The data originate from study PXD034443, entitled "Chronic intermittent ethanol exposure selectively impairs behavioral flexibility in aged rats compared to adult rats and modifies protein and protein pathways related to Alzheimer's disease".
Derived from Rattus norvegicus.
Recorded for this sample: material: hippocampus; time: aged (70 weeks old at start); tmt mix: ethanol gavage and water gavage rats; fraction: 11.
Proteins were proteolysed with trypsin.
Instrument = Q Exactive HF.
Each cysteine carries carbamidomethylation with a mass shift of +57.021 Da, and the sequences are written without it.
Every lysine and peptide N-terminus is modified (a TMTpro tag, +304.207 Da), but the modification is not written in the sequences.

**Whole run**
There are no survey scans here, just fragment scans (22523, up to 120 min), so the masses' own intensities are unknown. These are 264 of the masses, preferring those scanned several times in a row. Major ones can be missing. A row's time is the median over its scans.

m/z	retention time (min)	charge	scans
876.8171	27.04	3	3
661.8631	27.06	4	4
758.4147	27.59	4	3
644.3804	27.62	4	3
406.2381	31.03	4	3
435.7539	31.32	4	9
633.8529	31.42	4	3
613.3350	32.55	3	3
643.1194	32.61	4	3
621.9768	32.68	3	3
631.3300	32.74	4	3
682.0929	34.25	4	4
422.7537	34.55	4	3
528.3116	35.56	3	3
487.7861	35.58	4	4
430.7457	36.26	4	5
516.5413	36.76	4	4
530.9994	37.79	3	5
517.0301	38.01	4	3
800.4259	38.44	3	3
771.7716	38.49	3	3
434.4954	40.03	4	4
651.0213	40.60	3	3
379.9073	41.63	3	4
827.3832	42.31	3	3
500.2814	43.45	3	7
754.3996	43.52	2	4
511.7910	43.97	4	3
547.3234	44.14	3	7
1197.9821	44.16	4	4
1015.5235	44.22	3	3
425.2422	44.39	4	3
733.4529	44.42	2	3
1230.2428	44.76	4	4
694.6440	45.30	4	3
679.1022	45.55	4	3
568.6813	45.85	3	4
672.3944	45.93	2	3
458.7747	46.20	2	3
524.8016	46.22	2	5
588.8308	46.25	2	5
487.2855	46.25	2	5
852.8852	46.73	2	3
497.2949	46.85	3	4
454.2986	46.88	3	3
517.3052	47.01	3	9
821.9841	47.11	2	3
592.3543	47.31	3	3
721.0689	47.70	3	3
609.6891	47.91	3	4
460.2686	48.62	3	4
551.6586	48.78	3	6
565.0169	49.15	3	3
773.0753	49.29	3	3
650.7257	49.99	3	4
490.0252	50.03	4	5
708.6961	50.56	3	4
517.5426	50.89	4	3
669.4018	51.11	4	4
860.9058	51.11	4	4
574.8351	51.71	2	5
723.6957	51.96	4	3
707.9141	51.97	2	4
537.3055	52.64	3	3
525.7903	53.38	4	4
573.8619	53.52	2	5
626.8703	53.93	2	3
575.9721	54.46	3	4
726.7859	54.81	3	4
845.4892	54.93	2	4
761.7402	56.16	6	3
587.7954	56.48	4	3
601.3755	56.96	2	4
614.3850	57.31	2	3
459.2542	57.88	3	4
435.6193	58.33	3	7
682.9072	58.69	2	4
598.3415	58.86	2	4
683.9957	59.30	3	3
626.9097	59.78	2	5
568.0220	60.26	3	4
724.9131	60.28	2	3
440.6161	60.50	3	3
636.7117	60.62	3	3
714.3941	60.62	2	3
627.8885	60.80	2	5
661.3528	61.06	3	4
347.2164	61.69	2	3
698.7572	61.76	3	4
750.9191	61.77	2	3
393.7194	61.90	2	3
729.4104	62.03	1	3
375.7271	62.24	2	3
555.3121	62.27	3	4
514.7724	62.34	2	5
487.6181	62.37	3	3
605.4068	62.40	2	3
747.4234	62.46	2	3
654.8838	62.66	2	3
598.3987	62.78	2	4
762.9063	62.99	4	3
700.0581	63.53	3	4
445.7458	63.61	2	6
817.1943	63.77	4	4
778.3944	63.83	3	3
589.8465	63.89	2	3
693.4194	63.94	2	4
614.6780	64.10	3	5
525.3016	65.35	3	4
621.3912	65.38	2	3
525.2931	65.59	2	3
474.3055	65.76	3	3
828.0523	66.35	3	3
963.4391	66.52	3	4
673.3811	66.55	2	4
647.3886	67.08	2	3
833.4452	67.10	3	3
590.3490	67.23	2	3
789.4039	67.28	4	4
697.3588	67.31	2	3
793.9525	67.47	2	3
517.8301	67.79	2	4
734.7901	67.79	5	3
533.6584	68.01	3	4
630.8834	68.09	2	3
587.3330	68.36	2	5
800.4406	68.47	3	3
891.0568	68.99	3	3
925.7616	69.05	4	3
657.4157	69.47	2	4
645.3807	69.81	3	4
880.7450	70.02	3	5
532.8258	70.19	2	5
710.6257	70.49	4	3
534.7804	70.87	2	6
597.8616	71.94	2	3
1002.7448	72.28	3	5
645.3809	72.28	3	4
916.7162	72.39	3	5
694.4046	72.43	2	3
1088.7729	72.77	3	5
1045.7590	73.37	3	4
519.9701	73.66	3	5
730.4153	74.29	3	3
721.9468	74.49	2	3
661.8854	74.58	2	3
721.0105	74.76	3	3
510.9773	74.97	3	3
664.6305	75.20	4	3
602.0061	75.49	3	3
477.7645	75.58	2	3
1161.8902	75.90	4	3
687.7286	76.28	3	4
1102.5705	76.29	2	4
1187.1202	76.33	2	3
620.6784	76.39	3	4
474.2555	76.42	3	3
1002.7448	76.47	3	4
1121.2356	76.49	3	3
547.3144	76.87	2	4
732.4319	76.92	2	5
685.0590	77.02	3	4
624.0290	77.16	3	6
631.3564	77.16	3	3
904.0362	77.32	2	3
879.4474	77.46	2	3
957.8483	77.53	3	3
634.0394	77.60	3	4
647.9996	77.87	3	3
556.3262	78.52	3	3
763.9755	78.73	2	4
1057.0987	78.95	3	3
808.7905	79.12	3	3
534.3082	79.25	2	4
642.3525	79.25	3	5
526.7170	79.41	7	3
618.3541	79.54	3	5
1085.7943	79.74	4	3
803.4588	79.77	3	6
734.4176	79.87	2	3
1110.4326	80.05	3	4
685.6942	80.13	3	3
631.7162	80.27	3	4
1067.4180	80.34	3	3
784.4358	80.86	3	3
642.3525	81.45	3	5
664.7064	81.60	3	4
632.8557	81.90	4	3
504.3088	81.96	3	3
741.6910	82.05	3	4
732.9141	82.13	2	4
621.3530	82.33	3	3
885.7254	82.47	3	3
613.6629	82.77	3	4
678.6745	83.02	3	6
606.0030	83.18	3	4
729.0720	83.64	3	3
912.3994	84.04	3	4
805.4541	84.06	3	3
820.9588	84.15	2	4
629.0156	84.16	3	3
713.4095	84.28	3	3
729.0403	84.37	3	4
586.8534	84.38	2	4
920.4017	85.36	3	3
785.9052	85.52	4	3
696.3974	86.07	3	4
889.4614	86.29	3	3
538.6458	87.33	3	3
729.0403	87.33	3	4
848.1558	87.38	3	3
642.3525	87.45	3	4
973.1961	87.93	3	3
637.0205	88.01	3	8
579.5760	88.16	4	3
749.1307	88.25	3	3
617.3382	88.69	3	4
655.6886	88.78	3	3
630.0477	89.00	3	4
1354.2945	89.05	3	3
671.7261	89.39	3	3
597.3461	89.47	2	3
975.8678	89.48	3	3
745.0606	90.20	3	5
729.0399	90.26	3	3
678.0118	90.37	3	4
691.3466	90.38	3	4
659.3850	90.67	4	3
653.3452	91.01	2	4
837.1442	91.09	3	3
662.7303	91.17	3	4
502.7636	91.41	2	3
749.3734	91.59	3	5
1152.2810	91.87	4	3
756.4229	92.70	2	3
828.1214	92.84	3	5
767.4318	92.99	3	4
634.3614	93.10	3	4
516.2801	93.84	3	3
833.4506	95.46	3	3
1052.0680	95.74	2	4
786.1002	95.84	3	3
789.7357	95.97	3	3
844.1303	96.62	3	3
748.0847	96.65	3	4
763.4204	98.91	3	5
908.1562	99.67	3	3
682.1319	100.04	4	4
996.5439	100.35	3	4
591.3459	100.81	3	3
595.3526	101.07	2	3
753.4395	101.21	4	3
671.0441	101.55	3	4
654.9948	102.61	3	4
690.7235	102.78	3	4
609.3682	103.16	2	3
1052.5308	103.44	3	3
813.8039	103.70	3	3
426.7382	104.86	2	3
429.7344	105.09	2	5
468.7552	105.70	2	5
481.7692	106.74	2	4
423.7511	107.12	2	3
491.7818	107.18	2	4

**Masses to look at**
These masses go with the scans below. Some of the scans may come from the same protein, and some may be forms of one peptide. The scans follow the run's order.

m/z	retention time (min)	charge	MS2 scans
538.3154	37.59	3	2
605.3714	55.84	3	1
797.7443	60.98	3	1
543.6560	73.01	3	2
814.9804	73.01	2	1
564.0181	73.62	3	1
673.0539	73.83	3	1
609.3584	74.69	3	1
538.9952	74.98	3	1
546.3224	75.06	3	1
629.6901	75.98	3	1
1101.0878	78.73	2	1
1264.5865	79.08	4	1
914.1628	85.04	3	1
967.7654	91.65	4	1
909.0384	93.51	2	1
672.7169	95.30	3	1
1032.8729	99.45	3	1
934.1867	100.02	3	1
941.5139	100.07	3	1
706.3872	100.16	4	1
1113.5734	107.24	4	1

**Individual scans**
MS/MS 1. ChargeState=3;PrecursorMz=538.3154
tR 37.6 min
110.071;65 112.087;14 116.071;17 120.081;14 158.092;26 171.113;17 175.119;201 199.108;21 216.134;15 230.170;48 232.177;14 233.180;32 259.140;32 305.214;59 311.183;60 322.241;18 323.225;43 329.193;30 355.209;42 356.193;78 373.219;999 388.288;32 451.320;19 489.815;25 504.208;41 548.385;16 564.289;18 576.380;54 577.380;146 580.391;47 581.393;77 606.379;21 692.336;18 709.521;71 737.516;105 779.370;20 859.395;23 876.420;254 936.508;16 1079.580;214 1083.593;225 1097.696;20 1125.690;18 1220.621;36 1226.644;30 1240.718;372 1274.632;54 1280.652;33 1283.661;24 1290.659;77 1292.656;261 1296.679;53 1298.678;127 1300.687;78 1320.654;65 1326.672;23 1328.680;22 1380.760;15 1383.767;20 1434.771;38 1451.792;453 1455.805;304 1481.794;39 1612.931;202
Likeliest peptide: KPSGFDPTR
Match confidence: confident
Explained peaks: 175.119: y1 | 373.219: y3 | 692.336: y6 | 779.370: y7 | 876.420: y8 | 737.516: b1 | 489.815: b4^2+ | 1125.690: b5 | 1240.718: b6 | 158.092: y1-17 | 259.140: y2-17 | 355.209: y3-18 | 356.193: y3-17 | 859.395: y8-17 | 709.521: a1 | 1097.696: a5 | 1612.931: parent | 171.113: internal-PT-28 | 199.108: internal-PT | 504.208: internal-PSGFD | 112.087: imm(R-17) | 120.081: imm(F) | 305.214: cleaved tag

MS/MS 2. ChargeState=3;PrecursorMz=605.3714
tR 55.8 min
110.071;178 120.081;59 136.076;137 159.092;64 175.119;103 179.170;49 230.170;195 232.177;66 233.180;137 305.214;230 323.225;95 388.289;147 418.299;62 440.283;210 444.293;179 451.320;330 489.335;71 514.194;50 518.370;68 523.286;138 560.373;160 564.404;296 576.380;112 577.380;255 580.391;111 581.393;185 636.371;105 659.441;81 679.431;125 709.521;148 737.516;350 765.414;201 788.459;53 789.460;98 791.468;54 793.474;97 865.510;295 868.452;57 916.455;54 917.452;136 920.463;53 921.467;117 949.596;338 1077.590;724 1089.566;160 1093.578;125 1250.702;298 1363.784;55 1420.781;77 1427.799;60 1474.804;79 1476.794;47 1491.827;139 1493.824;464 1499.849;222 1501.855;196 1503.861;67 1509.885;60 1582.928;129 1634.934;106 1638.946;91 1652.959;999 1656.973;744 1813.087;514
Likeliest peptide: KPDWDLK
Match confidence: confident
Explained peaks: 451.320: y1 | 564.404: y2 | 679.431: y3 | 865.510: y4 | 1077.590: y6 | 737.516: b1 | 949.596: b3 | 1250.702: b5 | 1363.784: b6 | 709.521: a1 | 514.194: internal-PDWD | 159.092: imm(W) | 305.214: cleaved tag

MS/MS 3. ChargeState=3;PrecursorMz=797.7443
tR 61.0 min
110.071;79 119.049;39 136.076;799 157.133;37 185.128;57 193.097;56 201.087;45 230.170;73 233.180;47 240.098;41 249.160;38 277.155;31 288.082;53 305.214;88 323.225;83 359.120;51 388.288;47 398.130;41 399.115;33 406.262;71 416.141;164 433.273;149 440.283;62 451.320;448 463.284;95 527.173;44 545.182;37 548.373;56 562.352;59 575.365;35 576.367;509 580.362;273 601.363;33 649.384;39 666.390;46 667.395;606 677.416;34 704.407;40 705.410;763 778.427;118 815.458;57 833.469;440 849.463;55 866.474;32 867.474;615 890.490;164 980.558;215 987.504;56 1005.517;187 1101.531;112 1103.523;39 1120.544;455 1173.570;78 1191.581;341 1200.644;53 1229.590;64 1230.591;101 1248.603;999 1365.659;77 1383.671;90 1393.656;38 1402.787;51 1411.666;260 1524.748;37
Likeliest peptide: TGLEQGN(deam)DAGYLAESEK
Match confidence: confident
Explained peaks: 451.320: y1 | 580.362: y2 | 667.395: y3 | 867.474: y5 | 980.558: y6 | 1200.644: y8 | 406.262: b1 | 463.284: b2 | 576.367: b3 | 705.410: b4 | 833.469: b5 | 890.490: b6 | 1005.517: b7 | 1120.544: b8 | 1191.581: b9 | 1248.603: b10 | 1411.666: b11 | 1524.748: b12 | 562.352: y2-18 | 649.384: y3-18 | 778.427: y4-18 | 849.463: y5-18 | 815.458: b5-18 | 987.504: b7-18 | 1103.523: b8-17 | 1173.570: b9-18 | 1230.591: b10-18 | 1393.656: b11-18 | 548.373: a3 | 677.416: a4 | 1383.671: a11 | 157.133: internal-LA-28 | 185.128: internal-LA | 201.087: internal-AE | 249.160: internal-YL-28 | 277.155: internal-YL | 288.082: internal-GN(deam)D | 359.120: internal-GN(deam)DA | 416.141: internal-QGN(deam)D | 136.076: imm(Y) | 305.214: cleaved tag

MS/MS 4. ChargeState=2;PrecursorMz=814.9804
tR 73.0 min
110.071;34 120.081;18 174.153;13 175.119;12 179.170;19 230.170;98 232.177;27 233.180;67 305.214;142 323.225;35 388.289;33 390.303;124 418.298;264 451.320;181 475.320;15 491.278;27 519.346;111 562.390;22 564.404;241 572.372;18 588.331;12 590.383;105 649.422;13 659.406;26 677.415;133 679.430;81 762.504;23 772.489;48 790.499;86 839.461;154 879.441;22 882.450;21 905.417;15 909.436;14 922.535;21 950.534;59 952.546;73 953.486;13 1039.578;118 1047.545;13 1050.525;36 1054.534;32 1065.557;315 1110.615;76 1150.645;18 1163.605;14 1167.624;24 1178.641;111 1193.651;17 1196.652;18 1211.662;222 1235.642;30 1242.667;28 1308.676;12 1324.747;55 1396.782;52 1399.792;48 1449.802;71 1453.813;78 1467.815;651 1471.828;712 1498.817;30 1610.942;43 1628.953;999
Likeliest peptide: ITASLCDLK
Match confidence: confident
Explained peaks: 451.320: y1 | 564.404: y2 | 679.430: y3 | 839.461: y4 | 952.546: y5 | 1039.578: y6 | 1110.615: y7 | 1211.662: y8 | 418.298: b1 | 519.346: b2 | 590.383: b3 | 677.415: b4 | 790.499: b5 | 950.534: b6 | 1065.557: b7 | 1178.641: b8 | 1193.651: y8-18 | 572.372: b3-18 | 659.406: b4-18 | 772.489: b5-18 | 1047.545: b7-18 | 390.303: a1 | 562.390: a3 | 649.422: a4 | 762.504: a5 | 922.535: a6 | 1150.645: a8 | 1628.953: parent | 305.214: cleaved tag

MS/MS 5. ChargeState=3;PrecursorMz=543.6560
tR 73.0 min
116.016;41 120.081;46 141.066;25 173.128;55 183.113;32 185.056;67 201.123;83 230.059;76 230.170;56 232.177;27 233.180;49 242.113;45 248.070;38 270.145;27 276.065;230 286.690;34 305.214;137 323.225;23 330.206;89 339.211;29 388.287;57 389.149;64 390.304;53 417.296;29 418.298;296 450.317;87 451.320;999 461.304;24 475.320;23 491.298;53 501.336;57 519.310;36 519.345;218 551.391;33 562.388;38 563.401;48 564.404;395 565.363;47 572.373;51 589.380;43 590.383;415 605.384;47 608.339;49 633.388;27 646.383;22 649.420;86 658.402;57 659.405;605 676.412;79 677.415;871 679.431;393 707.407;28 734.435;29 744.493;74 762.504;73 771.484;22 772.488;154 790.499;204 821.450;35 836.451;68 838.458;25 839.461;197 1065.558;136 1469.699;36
Same neutral mass as scan 4, at another charge and at about the same time. Shared peaks include that scan's b3, b4, b5, b7, y1, y2, y3 and y4.
Likeliest peptide: ITASLCDLK
Match confidence: confident
Explained peaks: 451.320: y1 | 564.404: y2 | 679.431: y3 | 839.461: y4 | 418.298: b1 | 519.345: b2 | 590.383: b3 | 677.415: b4 | 790.499: b5 | 1065.558: b7 | 821.450: y4-18 | 501.336: b2-18 | 572.373: b3-18 | 659.405: b4-18 | 772.488: b5-18 | 390.304: a1 | 562.388: a3 | 649.420: a4 | 762.504: a5 | 173.128: internal-SL-28 | 183.113: internal-SL-18 | 201.123: internal-SL | 248.070: internal-CD-28 | 276.065: internal-CD | 389.149: internal-LCD | 305.214: cleaved tag

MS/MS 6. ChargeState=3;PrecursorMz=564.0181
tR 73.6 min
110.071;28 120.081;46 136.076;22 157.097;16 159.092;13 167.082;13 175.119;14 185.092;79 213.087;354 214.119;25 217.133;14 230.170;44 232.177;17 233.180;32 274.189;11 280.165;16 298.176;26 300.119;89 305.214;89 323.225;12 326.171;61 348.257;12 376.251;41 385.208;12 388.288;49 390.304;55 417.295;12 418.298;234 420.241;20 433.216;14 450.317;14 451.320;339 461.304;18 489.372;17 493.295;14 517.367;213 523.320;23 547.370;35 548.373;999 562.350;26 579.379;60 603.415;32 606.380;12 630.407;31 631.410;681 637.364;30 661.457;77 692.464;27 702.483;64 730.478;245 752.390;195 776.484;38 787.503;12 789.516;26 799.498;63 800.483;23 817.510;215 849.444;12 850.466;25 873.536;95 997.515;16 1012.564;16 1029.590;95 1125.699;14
Likeliest peptide: LVNVSPDLPK
Match confidence: confident
Explained peaks: 451.320: y1 | 548.373: y2 | 661.457: y3 | 776.484: y4 | 873.536: y5 | 418.298: b1 | 517.367: b2 | 631.410: b3 | 730.478: b4 | 817.510: b5 | 1029.590: b7 | 799.498: b5-18 | 800.483: b5-17 | 1012.564: b7-17 | 390.304: a1 | 489.372: a2 | 603.415: a3 | 702.483: a4 | 789.516: a5 | 157.097: internal-SP-28 | 167.082: internal-SP-18 | 185.092: internal-SP | 213.087: internal-PD | 214.119: internal-VN | 300.119: internal-SPD | 326.171: internal-PDL | 305.214: cleaved tag
Likely also present: AFNDPFIQK (3+), giving 523.320: b2 | 579.379: y2 | 637.364: b3 | 692.464: y3 | 752.390: b4 | 849.444: b5

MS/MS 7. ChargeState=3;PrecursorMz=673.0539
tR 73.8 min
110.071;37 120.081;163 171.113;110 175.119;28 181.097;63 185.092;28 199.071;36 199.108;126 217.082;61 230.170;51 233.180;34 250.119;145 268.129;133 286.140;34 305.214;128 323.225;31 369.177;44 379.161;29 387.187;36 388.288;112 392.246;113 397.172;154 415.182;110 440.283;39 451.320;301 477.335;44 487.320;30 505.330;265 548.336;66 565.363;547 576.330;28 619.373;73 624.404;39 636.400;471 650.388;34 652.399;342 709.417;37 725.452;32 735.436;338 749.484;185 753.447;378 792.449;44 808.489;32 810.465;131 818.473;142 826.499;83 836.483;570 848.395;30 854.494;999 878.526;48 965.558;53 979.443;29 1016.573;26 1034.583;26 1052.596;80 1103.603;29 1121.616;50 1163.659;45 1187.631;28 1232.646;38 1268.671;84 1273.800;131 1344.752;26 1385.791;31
Likeliest peptide: SIFTTPTSELANK
Match confidence: confident
Explained peaks: 451.320: y1 | 565.363: y2 | 636.400: y3 | 749.484: y4 | 878.526: y5 | 965.558: y6 | 1163.659: y8 | 392.246: b1 | 505.330: b2 | 652.399: b3 | 753.447: b4 | 854.494: b5 | 1052.596: b7 | 1268.671: b9 | 548.336: y2-17 | 619.373: y3-17 | 487.320: b2-18 | 735.436: b4-18 | 836.483: b5-18 | 1034.583: b7-18 | 1121.616: b8-18 | 477.335: a2 | 624.404: a3 | 725.452: a4 | 826.499: a5 | 171.113: internal-TP-28 | 181.097: internal-TP-18 | 199.071: internal-SE-18 | 199.108: internal-TP | 217.082: internal-SE | 268.129: internal-PTS-18 | 286.140: internal-PTS | 387.187: internal-TPTS | 415.182: internal-PTSE | 120.081: imm(F) | 305.214: cleaved tag

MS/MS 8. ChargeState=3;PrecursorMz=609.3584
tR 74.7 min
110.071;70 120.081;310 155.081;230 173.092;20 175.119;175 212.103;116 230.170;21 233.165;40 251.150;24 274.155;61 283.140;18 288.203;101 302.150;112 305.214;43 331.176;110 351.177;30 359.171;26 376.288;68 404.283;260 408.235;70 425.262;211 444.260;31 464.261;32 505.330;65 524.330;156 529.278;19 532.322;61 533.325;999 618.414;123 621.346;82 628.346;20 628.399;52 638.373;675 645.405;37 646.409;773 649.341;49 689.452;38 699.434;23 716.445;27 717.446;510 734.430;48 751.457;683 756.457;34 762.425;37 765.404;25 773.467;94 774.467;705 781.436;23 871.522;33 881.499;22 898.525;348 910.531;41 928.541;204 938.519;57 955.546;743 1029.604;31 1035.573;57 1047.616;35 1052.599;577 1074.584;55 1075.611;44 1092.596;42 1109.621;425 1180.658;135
Likeliest peptide: VEIAGPGFINVHLR
Match confidence: confident
Explained peaks: 175.119: y1 | 288.203: y2 | 425.262: y3 | 524.330: y4 | 638.373: y5 | 751.457: y6 | 898.525: y7 | 955.546: y8 | 1052.599: y9 | 1109.621: y10 | 1180.658: y11 | 404.283: b1 | 533.325: b2 | 646.409: b3 | 717.446: b4 | 774.467: b5 | 871.522: b6 | 928.541: b7 | 1075.611: b8 | 408.235: y3-17 | 621.346: y5-17 | 734.430: y6-17 | 881.499: y7-17 | 938.519: y8-17 | 1035.573: y9-17 | 1092.596: y10-17 | 628.399: b3-18 | 699.434: b4-18 | 756.457: b5-18 | 910.531: b7-18 | 376.288: a1 | 505.330: a2 | 618.414: a3 | 689.452: a4 | 1047.616: a8 | 155.081: internal-GP | 212.103: internal-GPG | 251.150: internal-HL | 283.140: internal-AGPG | 302.150: internal-PGF | 351.177: internal-NVH | 359.171: internal-GPGF | 464.261: internal-INVH | 529.278: internal-PGFIN | 628.346: internal-PGFINV | 110.071: imm(H) | 120.081: imm(F) | 305.214: cleaved tag

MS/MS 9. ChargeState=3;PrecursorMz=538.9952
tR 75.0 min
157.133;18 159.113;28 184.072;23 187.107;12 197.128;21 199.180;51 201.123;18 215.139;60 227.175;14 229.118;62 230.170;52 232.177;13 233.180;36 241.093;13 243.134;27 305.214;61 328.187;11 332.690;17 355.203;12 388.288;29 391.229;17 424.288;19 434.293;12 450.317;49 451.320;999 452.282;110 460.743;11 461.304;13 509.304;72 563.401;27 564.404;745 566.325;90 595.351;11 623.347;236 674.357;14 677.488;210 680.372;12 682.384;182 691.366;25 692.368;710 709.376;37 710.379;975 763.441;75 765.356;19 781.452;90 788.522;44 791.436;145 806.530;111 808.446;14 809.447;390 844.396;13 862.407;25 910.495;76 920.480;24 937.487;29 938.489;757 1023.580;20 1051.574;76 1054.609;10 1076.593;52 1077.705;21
Likeliest peptide: FGGGSVELLK
Match confidence: confident
Explained peaks: 451.320: y1 | 564.404: y2 | 677.488: y3 | 806.530: y4 | 452.282: b1 | 509.304: b2 | 566.325: b3 | 623.347: b4 | 710.379: b5 | 809.447: b6 | 938.489: b7 | 1051.574: b8 | 434.293: y1-17 | 788.522: y4-18 | 692.368: b5-18 | 791.436: b6-18 | 920.480: b7-18 | 424.288: a1 | 595.351: a4 | 682.384: a5 | 781.452: a6 | 910.495: a7 | 1023.580: a8 | 159.113: internal-SV-28 | 187.107: internal-SV | 199.180: internal-LL-28 | 201.123: internal-VE-28 | 215.139: internal-EL-28 | 227.175: internal-LL | 229.118: internal-VE | 243.134: internal-EL | 305.214: cleaved tag

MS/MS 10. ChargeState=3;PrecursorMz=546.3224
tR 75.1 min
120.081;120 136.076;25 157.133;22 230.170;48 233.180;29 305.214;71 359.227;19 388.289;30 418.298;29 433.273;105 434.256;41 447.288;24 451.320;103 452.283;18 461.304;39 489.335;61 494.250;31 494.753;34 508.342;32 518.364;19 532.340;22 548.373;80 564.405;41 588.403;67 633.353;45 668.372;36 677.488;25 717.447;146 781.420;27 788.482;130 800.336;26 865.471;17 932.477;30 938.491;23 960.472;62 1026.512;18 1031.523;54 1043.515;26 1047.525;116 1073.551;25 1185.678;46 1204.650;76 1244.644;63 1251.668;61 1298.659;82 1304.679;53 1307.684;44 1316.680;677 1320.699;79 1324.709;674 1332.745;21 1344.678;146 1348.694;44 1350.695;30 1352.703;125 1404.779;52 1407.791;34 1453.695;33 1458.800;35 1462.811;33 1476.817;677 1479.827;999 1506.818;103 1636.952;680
Likeliest peptide: FGGGSVELLK with a sodium ion in place of a proton (+21.982 Da); the site is not settled
Match confidence: doubtful
Explained peaks: 451.320: y1 | 564.405: y2 | 677.488: y3 | 1185.678: y9 | 452.283: b1 | 960.472: b7 | 1073.551: b8 | 932.477: a7 | 1636.952: parent | 120.081: imm(F) | 305.214: cleaved tag

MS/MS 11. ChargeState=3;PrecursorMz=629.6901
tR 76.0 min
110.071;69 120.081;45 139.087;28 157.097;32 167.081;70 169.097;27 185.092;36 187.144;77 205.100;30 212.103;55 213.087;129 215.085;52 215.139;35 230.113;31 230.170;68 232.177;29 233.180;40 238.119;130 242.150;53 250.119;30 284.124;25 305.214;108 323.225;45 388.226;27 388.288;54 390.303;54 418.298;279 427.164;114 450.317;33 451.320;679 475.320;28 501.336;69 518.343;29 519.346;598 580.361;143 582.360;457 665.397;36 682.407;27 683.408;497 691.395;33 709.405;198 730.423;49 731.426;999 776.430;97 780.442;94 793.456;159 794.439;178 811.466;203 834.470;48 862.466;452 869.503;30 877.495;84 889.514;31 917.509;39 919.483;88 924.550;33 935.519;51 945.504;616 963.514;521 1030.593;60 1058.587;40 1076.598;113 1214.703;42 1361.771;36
Likeliest peptide: ITPDMTLQTMK
Match confidence: confident
Explained peaks: 451.320: y1 | 582.360: y2 | 683.408: y3 | 811.466: y4 | 924.550: y5 | 418.298: b1 | 519.346: b2 | 731.426: b4 | 862.466: b5 | 963.514: b6 | 1076.598: b7 | 665.397: y3-18 | 793.456: y4-18 | 794.439: y4-17 | 501.336: b2-18 | 945.504: b6-18 | 1058.587: b7-18 | 390.303: a1 | 834.470: a5 | 935.519: a6 | 185.092: internal-PD-28 | 187.144: internal-TL-28 | 212.103: internal-QT-18 | 213.087: internal-PD | 215.139: internal-TL | 230.113: internal-QT | 242.150: internal-LQ | 305.214: cleaved tag

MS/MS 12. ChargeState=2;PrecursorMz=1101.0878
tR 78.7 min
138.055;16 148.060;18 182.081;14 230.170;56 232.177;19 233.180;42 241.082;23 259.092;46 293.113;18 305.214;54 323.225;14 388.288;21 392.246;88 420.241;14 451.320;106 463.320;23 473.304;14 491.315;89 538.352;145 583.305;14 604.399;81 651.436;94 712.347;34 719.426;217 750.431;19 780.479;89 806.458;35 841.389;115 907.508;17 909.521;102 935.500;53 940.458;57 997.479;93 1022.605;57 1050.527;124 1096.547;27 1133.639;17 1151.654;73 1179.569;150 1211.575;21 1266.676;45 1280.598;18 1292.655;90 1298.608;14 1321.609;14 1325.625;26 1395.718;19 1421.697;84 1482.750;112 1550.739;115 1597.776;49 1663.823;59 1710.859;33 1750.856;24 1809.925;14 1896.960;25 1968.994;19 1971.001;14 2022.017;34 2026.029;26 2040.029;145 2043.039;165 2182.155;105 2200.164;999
Likeliest peptide: SVLDSEDEIEELSK
Match confidence: confident
Explained peaks: 451.320: y1 | 538.352: y2 | 651.436: y3 | 780.479: y4 | 909.521: y5 | 1022.605: y6 | 1151.654: y7 | 1266.676: y8 | 1395.718: y9 | 1482.750: y10 | 1597.776: y11 | 1710.859: y12 | 1809.925: y13 | 392.246: b1 | 491.315: b2 | 604.399: b3 | 719.426: b4 | 806.458: b5 | 935.500: b6 | 1050.527: b7 | 1179.569: b8 | 1292.655: b9 | 1421.697: b10 | 1550.739: b11 | 1663.823: b12 | 1750.856: b13 | 1133.639: y7-18 | 473.304: b2-18 | 463.320: a2 | 907.508: a6 | 241.082: internal-EE-18 | 259.092: internal-EE | 305.214: cleaved tag

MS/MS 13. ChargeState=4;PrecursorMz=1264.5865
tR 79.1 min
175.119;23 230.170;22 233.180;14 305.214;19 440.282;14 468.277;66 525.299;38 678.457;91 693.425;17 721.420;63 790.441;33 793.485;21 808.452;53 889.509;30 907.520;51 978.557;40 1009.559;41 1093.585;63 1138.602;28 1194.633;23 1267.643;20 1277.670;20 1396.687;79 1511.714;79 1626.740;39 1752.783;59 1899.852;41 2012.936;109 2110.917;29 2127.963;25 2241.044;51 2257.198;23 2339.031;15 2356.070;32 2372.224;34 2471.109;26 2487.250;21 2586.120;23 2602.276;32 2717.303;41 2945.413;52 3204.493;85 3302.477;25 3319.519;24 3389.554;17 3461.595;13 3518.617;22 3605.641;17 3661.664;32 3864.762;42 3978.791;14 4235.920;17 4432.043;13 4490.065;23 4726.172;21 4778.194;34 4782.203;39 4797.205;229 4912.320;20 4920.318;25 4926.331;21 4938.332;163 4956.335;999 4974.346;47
Likeliest peptide: YGPVSVADTTGSGAADAKDDDDIDLFGS(ph)DDEEESEDAKR
Match confidence: fairly confident
Explained peaks: 175.119: y1 | 678.457: y3 | 793.485: y4 | 1009.559: y6 | 1138.602: y7 | 1267.643: y8 | 1396.687: y9 | 1511.714: y10 | 1626.740: y11 | 2110.917: y15 | 2339.031: y17 | 3302.477: y23 | 468.277: b1 | 525.299: b2 | 721.420: b4 | 808.452: b5 | 907.520: b6 | 978.557: b7 | 1093.585: b8 | 1194.633: b9 | 2257.198: b18 | 2372.224: b19 | 2487.250: b20 | 2602.276: b21 | 2717.303: b22 | 2945.413: b24 | 1752.783: y13-98 | 1899.852: y14-98 | 2012.936: y15-98 | 2127.963: y16-98 | 2241.044: y17-98 | 2356.070: y18-98 | 2471.109: y19-98 | 2586.120: y20-98 | 3204.493: y23-98 | 3319.519: y24-98 | 3461.595: y26-98 | 3518.617: y27-98 | 3605.641: y28-98 | 3864.762: y31-98 | 4490.065: y38-98 | 790.441: b5-18 | 889.509: b6-18 | 1277.670: b10-18 | 440.282: a1 | 693.425: a4 | 305.214: cleaved tag

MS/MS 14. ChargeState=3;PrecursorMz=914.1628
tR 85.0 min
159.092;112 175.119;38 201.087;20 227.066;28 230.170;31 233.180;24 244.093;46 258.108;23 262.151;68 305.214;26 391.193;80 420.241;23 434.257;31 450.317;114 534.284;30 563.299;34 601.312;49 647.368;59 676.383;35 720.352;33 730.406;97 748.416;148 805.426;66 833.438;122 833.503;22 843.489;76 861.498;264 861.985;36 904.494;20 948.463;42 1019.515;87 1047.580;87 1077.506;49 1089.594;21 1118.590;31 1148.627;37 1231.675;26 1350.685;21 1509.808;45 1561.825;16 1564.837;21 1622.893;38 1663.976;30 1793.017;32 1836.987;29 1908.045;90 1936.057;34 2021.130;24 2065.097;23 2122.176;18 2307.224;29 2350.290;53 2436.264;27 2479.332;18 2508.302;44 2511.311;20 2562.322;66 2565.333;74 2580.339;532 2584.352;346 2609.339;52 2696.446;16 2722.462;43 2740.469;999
Likeliest peptide: EELEVDVLKEDITLDESR
Match confidence: confident
Explained peaks: 175.119: y1 | 262.151: y2 | 391.193: y3 | 720.352: y6 | 833.438: y7 | 948.463: y8 | 1077.506: y9 | 1509.808: y10 | 1622.893: y11 | 1836.987: y13 | 1936.057: y14 | 2065.097: y15 | 1089.594: y16^2+ | 2307.224: y17 | 434.257: b1 | 563.299: b2 | 676.383: b3 | 805.426: b4 | 904.494: b5 | 1019.515: b6 | 1118.590: b7 | 1231.675: b8 | 1663.976: b9 | 1793.017: b10 | 1908.045: b11 | 2021.130: b12 | 2122.176: b13 | 2350.290: b15 | 2479.332: b16 | 2740.469: parent | 305.214: cleaved tag

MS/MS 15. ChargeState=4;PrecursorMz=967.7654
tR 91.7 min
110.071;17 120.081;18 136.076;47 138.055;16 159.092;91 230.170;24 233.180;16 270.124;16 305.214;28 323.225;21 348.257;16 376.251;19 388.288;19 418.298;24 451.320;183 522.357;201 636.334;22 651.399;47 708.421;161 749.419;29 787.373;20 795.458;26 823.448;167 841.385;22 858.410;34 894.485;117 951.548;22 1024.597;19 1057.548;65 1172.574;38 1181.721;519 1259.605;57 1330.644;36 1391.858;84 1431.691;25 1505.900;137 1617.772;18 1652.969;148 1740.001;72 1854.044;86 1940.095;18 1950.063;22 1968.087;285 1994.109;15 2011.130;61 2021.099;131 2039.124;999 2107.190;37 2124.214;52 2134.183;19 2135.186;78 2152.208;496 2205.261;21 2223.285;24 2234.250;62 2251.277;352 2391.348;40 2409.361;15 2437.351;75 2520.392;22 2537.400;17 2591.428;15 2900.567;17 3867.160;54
Likeliest peptide: AMELKPLNFSNNALVWTASDYADGEAK
Match confidence: confident
Explained peaks: 451.320: y1 | 522.357: y2 | 651.399: y3 | 708.421: y4 | 823.448: y5 | 894.485: y6 | 1057.548: y7 | 1172.574: y8 | 1259.605: y9 | 1330.644: y10 | 1431.691: y11 | 1617.772: y12 | 376.251: b1 | 636.334: b3 | 749.419: b4 | 1181.721: b5 | 1391.858: b7 | 1505.900: b8 | 1652.969: b9 | 1740.001: b10 | 1854.044: b11 | 1968.087: b12 | 2039.124: b13 | 2152.208: b14 | 2251.277: b15 | 2437.351: b16 | 1950.063: b12-18 | 2021.099: b13-18 | 2134.183: b14-18 | 2135.186: b14-17 | 2234.250: b15-17 | 2520.392: b17-18 | 2591.428: b18-18 | 348.257: a1 | 1940.095: a12 | 2011.130: a13 | 2124.214: a14 | 2223.285: a15 | 2409.361: a16 | 120.081: imm(F) | 136.076: imm(Y) | 159.092: imm(W) | 305.214: cleaved tag

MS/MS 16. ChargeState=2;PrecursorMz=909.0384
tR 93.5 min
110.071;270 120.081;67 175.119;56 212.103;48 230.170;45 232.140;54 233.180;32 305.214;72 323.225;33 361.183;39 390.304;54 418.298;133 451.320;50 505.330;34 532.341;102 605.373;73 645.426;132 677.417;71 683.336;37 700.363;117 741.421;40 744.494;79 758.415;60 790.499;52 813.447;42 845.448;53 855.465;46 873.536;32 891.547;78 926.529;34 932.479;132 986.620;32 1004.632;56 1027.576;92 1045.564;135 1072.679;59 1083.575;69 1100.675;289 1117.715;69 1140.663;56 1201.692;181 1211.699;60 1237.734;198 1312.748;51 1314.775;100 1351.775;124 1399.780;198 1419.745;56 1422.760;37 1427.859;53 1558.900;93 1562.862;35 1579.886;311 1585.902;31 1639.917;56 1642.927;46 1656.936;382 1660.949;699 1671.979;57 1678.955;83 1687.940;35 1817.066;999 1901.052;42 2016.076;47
Likeliest peptide: LSTAITLLPLEEGR
Match confidence: confident
Explained peaks: 175.119: y1 | 232.140: y2 | 361.183: y3 | 700.363: y6 | 813.447: y7 | 926.529: y8 | 1027.576: y9 | 1140.663: y10 | 1211.699: y11 | 1312.748: y12 | 1399.780: y13 | 418.298: b1 | 505.330: b2 | 677.417: b4 | 790.499: b5 | 891.547: b6 | 1004.632: b7 | 1117.715: b8 | 683.336: y6-17 | 873.536: b6-18 | 986.620: b7-18 | 390.304: a1 | 1817.066: parent | 305.214: cleaved tag

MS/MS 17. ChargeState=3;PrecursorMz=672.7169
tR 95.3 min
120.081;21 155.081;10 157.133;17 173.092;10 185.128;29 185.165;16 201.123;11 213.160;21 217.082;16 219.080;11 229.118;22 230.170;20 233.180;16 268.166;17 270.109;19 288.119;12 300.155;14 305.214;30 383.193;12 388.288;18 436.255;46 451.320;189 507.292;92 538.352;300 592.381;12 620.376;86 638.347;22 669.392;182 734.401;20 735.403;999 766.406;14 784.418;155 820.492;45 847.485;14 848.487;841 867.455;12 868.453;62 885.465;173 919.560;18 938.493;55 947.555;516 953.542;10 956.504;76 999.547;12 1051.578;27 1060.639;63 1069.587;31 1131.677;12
Likeliest peptide: MAIDIVLATDMSK
Match confidence: confident
Explained peaks: 451.320: y1 | 538.352: y2 | 669.392: y3 | 784.418: y4 | 885.465: y5 | 956.504: y6 | 1069.587: y7 | 436.255: b1 | 507.292: b2 | 620.376: b3 | 735.403: b4 | 848.487: b5 | 947.555: b6 | 1060.639: b7 | 1131.677: b8 | 766.406: y4-18 | 867.455: y5-18 | 938.493: y6-18 | 1051.578: y7-18 | 592.381: a3 | 820.492: a5 | 919.560: a6 | 155.081: internal-AT-18 | 157.133: internal-AI-28 | 173.092: internal-AT | 185.128: internal-AI | 185.165: internal-IV-28 | 201.123: internal-ID-28 | 213.160: internal-IV | 217.082: internal-TD | 219.080: internal-MS | 229.118: internal-ID | 270.109: internal-ATD-18 | 288.119: internal-ATD | 300.155: internal-AID | 305.214: cleaved tag

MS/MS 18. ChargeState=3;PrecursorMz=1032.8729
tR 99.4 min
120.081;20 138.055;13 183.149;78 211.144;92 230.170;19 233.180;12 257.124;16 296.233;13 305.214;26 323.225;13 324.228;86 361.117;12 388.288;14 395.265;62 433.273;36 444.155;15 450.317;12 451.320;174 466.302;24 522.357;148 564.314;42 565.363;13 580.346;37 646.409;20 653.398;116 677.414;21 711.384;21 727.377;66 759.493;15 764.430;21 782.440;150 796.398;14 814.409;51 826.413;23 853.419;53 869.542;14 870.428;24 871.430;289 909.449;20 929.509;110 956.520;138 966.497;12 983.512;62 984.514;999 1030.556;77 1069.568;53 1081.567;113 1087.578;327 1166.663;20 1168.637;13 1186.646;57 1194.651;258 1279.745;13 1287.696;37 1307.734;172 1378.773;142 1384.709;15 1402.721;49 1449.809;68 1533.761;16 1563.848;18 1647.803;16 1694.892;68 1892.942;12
Likeliest peptide: QMYSGIPIIAANMDTVGTFEMAK
Match confidence: confident
Explained peaks: 451.320: y1 | 522.357: y2 | 653.398: y3 | 782.440: y4 | 929.509: y5 | 1030.556: y6 | 1087.578: y7 | 1186.646: y8 | 1287.696: y9 | 1402.721: y10 | 1533.761: y11 | 1647.803: y12 | 433.273: b1 | 564.314: b2 | 727.377: b3 | 814.409: b4 | 871.430: b5 | 984.514: b6 | 1081.567: b7 | 1194.651: b8 | 1307.734: b9 | 1378.773: b10 | 1449.809: b11 | 1563.848: b12 | 1694.892: b13 | 764.430: y4-18 | 1069.568: y7-18 | 1168.637: y8-18 | 1384.709: y10-18 | 796.398: b4-18 | 853.419: b5-18 | 966.497: b6-18 | 1892.942: b15-18 | 956.520: a6 | 1166.663: a8 | 1279.745: a9 | 183.149: internal-IP-28 | 211.144: internal-IP | 257.124: internal-AAN | 324.228: internal-IPI | 361.117: internal-NMD | 395.265: internal-PIIA | 466.302: internal-PIIAA | 580.346: internal-PIIAAN | 120.081: imm(F) | 305.214: cleaved tag

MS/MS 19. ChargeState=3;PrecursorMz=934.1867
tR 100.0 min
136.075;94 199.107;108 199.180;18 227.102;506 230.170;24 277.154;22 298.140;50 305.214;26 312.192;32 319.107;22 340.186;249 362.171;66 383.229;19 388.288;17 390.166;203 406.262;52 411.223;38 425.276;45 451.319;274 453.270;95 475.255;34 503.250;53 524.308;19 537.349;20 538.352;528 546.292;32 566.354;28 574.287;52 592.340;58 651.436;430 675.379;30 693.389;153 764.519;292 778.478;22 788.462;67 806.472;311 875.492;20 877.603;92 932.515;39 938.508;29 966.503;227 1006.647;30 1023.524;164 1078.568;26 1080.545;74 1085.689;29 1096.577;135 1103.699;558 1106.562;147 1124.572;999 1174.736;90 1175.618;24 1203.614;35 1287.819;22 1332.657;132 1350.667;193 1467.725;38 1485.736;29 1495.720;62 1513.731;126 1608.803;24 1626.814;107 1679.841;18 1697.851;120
Likeliest peptide: TWTLCGTPEYLAPEIILSK
Match confidence: confident
Explained peaks: 451.319: y1 | 538.352: y2 | 651.436: y3 | 764.519: y4 | 877.603: y5 | 1006.647: y6 | 1103.699: y7 | 1174.736: y8 | 1287.819: y9 | 406.262: b1 | 592.340: b2 | 693.389: b3 | 806.472: b4 | 966.503: b5 | 1023.524: b6 | 1124.572: b7 | 1350.667: b9 | 1513.731: b10 | 1626.814: b11 | 1697.851: b12 | 1085.689: y7-18 | 675.379: b3-18 | 788.462: b4-18 | 1106.562: b7-18 | 1203.614: b8-18 | 1332.657: b9-18 | 1495.720: b10-18 | 1608.803: b11-18 | 1679.841: b12-18 | 778.478: a4 | 938.508: a5 | 1096.577: a7 | 1485.736: a10 | 199.107: internal-TP | 227.102: internal-PE | 277.154: internal-YL | 298.140: internal-APE | 319.107: internal-CGT | 340.186: internal-PEI | 390.166: internal-PEY | 411.223: internal-LAPE | 453.270: internal-PEII | 503.250: internal-PEYL | 566.354: internal-PEIIL | 574.287: internal-PEYLA | 136.075: imm(Y) | 305.214: cleaved tag

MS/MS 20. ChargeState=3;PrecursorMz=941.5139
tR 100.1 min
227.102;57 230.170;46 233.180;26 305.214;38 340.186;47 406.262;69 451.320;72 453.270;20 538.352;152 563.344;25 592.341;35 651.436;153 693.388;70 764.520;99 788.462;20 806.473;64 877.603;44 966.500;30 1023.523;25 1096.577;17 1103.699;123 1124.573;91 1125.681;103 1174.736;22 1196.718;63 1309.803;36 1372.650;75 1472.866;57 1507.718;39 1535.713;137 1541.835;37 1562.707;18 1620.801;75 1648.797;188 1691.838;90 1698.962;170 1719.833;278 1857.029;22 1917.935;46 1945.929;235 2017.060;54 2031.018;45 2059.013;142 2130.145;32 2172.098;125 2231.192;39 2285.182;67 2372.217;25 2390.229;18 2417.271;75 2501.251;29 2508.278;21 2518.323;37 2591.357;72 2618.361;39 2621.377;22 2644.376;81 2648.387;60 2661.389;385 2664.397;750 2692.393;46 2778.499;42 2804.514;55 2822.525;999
Relative to scan 19, this peptide measures about 21.98 Da heavier. Shared peaks include scan 19's b7, y1, y2, y3, y4, y5, y7 and y8. Moved by the same mass: scan 19's b9 to 1372.650, b10 to 1535.713, b11 to 1648.797, b12 to 1719.833.
Likeliest peptide: TWTLCGTPEYLAPEIILSK + a sodium ion in place of a proton (+21.982 Da) (site open)
Match confidence: fairly confident
Explained peaks: 451.320: y1 | 538.352: y2 | 651.436: y3 | 764.520: y4 | 877.603: y5 | 1103.699: y7 | 1174.736: y8 | 1698.962: y12 | 1857.029: y14 | 2017.060: y15 | 2130.145: y16 | 2231.192: y17 | 2417.271: y18 | 406.262: b1 | 592.341: b2 | 693.388: b3 | 806.473: b4 | 966.500: b5 | 1023.523: b6 | 1124.573: b7 | 1372.650: b9 | 1535.713: b10 | 1648.797: b11 | 1719.833: b12 | 1945.929: b14 | 2059.013: b15 | 2172.098: b16 | 2285.182: b17 | 2372.217: b18 | 788.462: b4-18 | 1096.577: a7 | 1507.718: a10 | 1620.801: a11 | 1691.838: a12 | 1917.935: a14 | 2031.018: a15 | 2822.525: parent | 227.102: internal-PE | 340.186: internal-PEI | 453.270: internal-PEII | 305.214: cleaved tag

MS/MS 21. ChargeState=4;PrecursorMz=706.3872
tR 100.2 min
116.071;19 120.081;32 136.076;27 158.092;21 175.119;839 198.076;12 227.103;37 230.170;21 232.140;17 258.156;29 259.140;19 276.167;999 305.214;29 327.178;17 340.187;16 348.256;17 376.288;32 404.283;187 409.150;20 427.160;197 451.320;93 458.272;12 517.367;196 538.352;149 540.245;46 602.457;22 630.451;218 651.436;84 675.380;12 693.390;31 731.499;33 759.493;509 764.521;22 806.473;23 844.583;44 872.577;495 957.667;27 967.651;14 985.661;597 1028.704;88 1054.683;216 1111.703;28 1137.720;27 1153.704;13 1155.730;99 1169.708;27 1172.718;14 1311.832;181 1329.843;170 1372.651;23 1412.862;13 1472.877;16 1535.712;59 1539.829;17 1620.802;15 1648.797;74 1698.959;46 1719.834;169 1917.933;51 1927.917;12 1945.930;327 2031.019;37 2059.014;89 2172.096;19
The same neutral mass as scan 20, in a different charge state and at about the same time. Recurring here: that scan's b14, b15, b16, y1, y2, y3, y4 and y12.
Likeliest peptide: TWTLCGTPEYLAPEIILSK with a sodium ion in place of a proton (+21.982 Da); the site is not settled
Match confidence: fairly confident
Explained peaks: 451.320: y1 | 538.352: y2 | 651.436: y3 | 764.521: y4 | 1698.959: y12 | 693.390: b3 | 806.473: b4 | 1372.651: b9 | 1535.712: b10 | 1648.797: b11 | 1719.834: b12 | 1945.930: b14 | 2059.014: b15 | 2172.096: b16 | 675.380: b3-18 | 1927.917: b14-18 | 1620.802: a11 | 1917.933: a14 | 2031.019: a15 | 136.076: imm(Y) | 305.214: cleaved tag

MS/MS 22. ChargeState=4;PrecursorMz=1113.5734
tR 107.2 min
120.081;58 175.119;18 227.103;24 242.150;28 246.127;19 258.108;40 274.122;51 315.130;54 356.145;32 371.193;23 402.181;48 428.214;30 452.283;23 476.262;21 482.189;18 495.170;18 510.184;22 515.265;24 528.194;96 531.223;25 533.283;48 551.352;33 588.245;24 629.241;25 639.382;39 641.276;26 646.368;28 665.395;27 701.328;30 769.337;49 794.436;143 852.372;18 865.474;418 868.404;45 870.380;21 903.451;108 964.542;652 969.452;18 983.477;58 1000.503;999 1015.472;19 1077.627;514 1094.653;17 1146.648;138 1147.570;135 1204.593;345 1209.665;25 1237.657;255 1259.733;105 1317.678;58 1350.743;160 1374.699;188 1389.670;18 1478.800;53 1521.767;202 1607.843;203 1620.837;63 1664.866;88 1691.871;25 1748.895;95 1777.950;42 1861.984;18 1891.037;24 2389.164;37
Likeliest peptide: FVNEAVLCLQEGILATPEEGDIGAVFGLGFPPCLGGPFR
Match confidence: confident
Explained peaks: 175.119: y1 | 476.262: y4 | 533.283: y5 | 646.368: y6 | 903.451: y8 | 1000.503: y9 | 1147.570: y10 | 1204.593: y11 | 1317.678: y12 | 1374.699: y13 | 1521.767: y14 | 1620.837: y15 | 1691.871: y16 | 1748.895: y17 | 1861.984: y18 | 2389.164: y23 | 452.283: b1 | 551.352: b2 | 665.395: b3 | 794.436: b4 | 865.474: b5 | 964.542: b6 | 1077.627: b7 | 1237.657: b8 | 1350.743: b9 | 1478.800: b10 | 1607.843: b11 | 1664.866: b12 | 1777.950: b13 | 1891.037: b14 | 983.477: y9-17 | 1209.665: a8 | 227.103: internal-PE | 242.150: internal-LQ | 246.127: internal-LC-28 | 258.108: internal-QE | 274.122: internal-LC | 315.130: internal-NEA | 356.145: internal-PEE | 371.193: internal-LQE | 402.181: internal-CLQ | 428.214: internal-LQEG | 515.265: internal-LCLQ | 528.194: internal-PEEGD | 531.223: internal-CLQE | 641.276: internal-PEEGDI | 120.081: imm(F)

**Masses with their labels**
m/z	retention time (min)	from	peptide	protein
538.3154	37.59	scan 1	KPSGFDPTR	Sphkap
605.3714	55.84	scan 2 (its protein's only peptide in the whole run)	KPDWDLK	Ccdc12 (rests on one peptide)
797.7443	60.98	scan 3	TGLEQGN(deam)DAGYLAESEK	Hadha
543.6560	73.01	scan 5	ITASLCDLK	Hmgcs1
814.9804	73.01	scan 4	ITASLCDLK	Hmgcs1
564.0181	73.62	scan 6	LVNVSPDLPK	Sphkap
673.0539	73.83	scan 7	SIFTTPTSELANK	Ranbp2
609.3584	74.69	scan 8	VEIAGPGFINVHLR	Rars1
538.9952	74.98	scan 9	FGGGSVELLK	Hadha
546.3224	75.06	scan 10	FGGGSVELLK and a sodium ion in place of a proton (+21.982 Da), position not fixed by the fragments (only a guess)	Hadha, if the peptide is right
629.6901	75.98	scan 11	ITPDMTLQTMK	Ranbp2
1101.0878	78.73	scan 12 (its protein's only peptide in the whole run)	SVLDSEDEIEELSK	Chid1 (rests on one peptide)
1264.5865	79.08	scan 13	YGPVSVADTTGSGAADAKDDDDIDLFGS(ph)DDEEESEDAKR	Eef1b2
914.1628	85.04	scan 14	EELEVDVLKEDITLDESR	Sphkap
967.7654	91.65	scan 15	AMELKPLNFSNNALVWTASDYADGEAK	Ranbp2
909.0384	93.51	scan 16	LSTAITLLPLEEGR	Phldb1
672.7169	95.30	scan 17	MAIDIVLATDMSK	Pde4d
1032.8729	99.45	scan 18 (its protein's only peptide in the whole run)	QMYSGIPIIAANMDTVGTFEMAK	Gmpr2 (rests on one peptide)
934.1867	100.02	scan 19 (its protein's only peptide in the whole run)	TWTLCGTPEYLAPEIILSK	Prkacb (or a close relative) (rests on one peptide)
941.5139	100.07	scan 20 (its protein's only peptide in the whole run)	TWTLCGTPEYLAPEIILSK with a sodium ion in place of a proton (+21.982 Da); the site is not settled	Prkacb (or a close relative) (rests on one peptide)
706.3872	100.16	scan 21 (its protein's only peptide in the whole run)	TWTLCGTPEYLAPEIILSK, carrying a sodium ion in place of a proton (+21.982 Da) at an undetermined site	Prkacb (or a close relative) (rests on one peptide)
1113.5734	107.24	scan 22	FVNEAVLCLQEGILATPEEGDIGAVFGLGFPPCLGGPFR	Hadha

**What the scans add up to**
- Scans 1, 6 and 14: 3 peptides of A-kinase anchor protein SPHKAP (Sphkap, P0C6C0). These scans cover residues 102-111, 1378-1386 and 1473-1490 of its 1683 residues.
- Scans 3, 9 and 22: 3 peptides of Trifunctional enzyme subunit alpha, mitochondrial (Hadha, Q64428). These scans cover residues 310-326, 611-620 and 681-719 of its 763 residues. Scan 10 may belong here too.
- Scans 7, 11 and 15: 3 peptides of E3 SUMO-protein ligase RanBP2 (Ranbp2, A0A8I5YC36). These scans cover residues 1134-1146, 2261-2271 and 2880-2906 of its 3114 residues.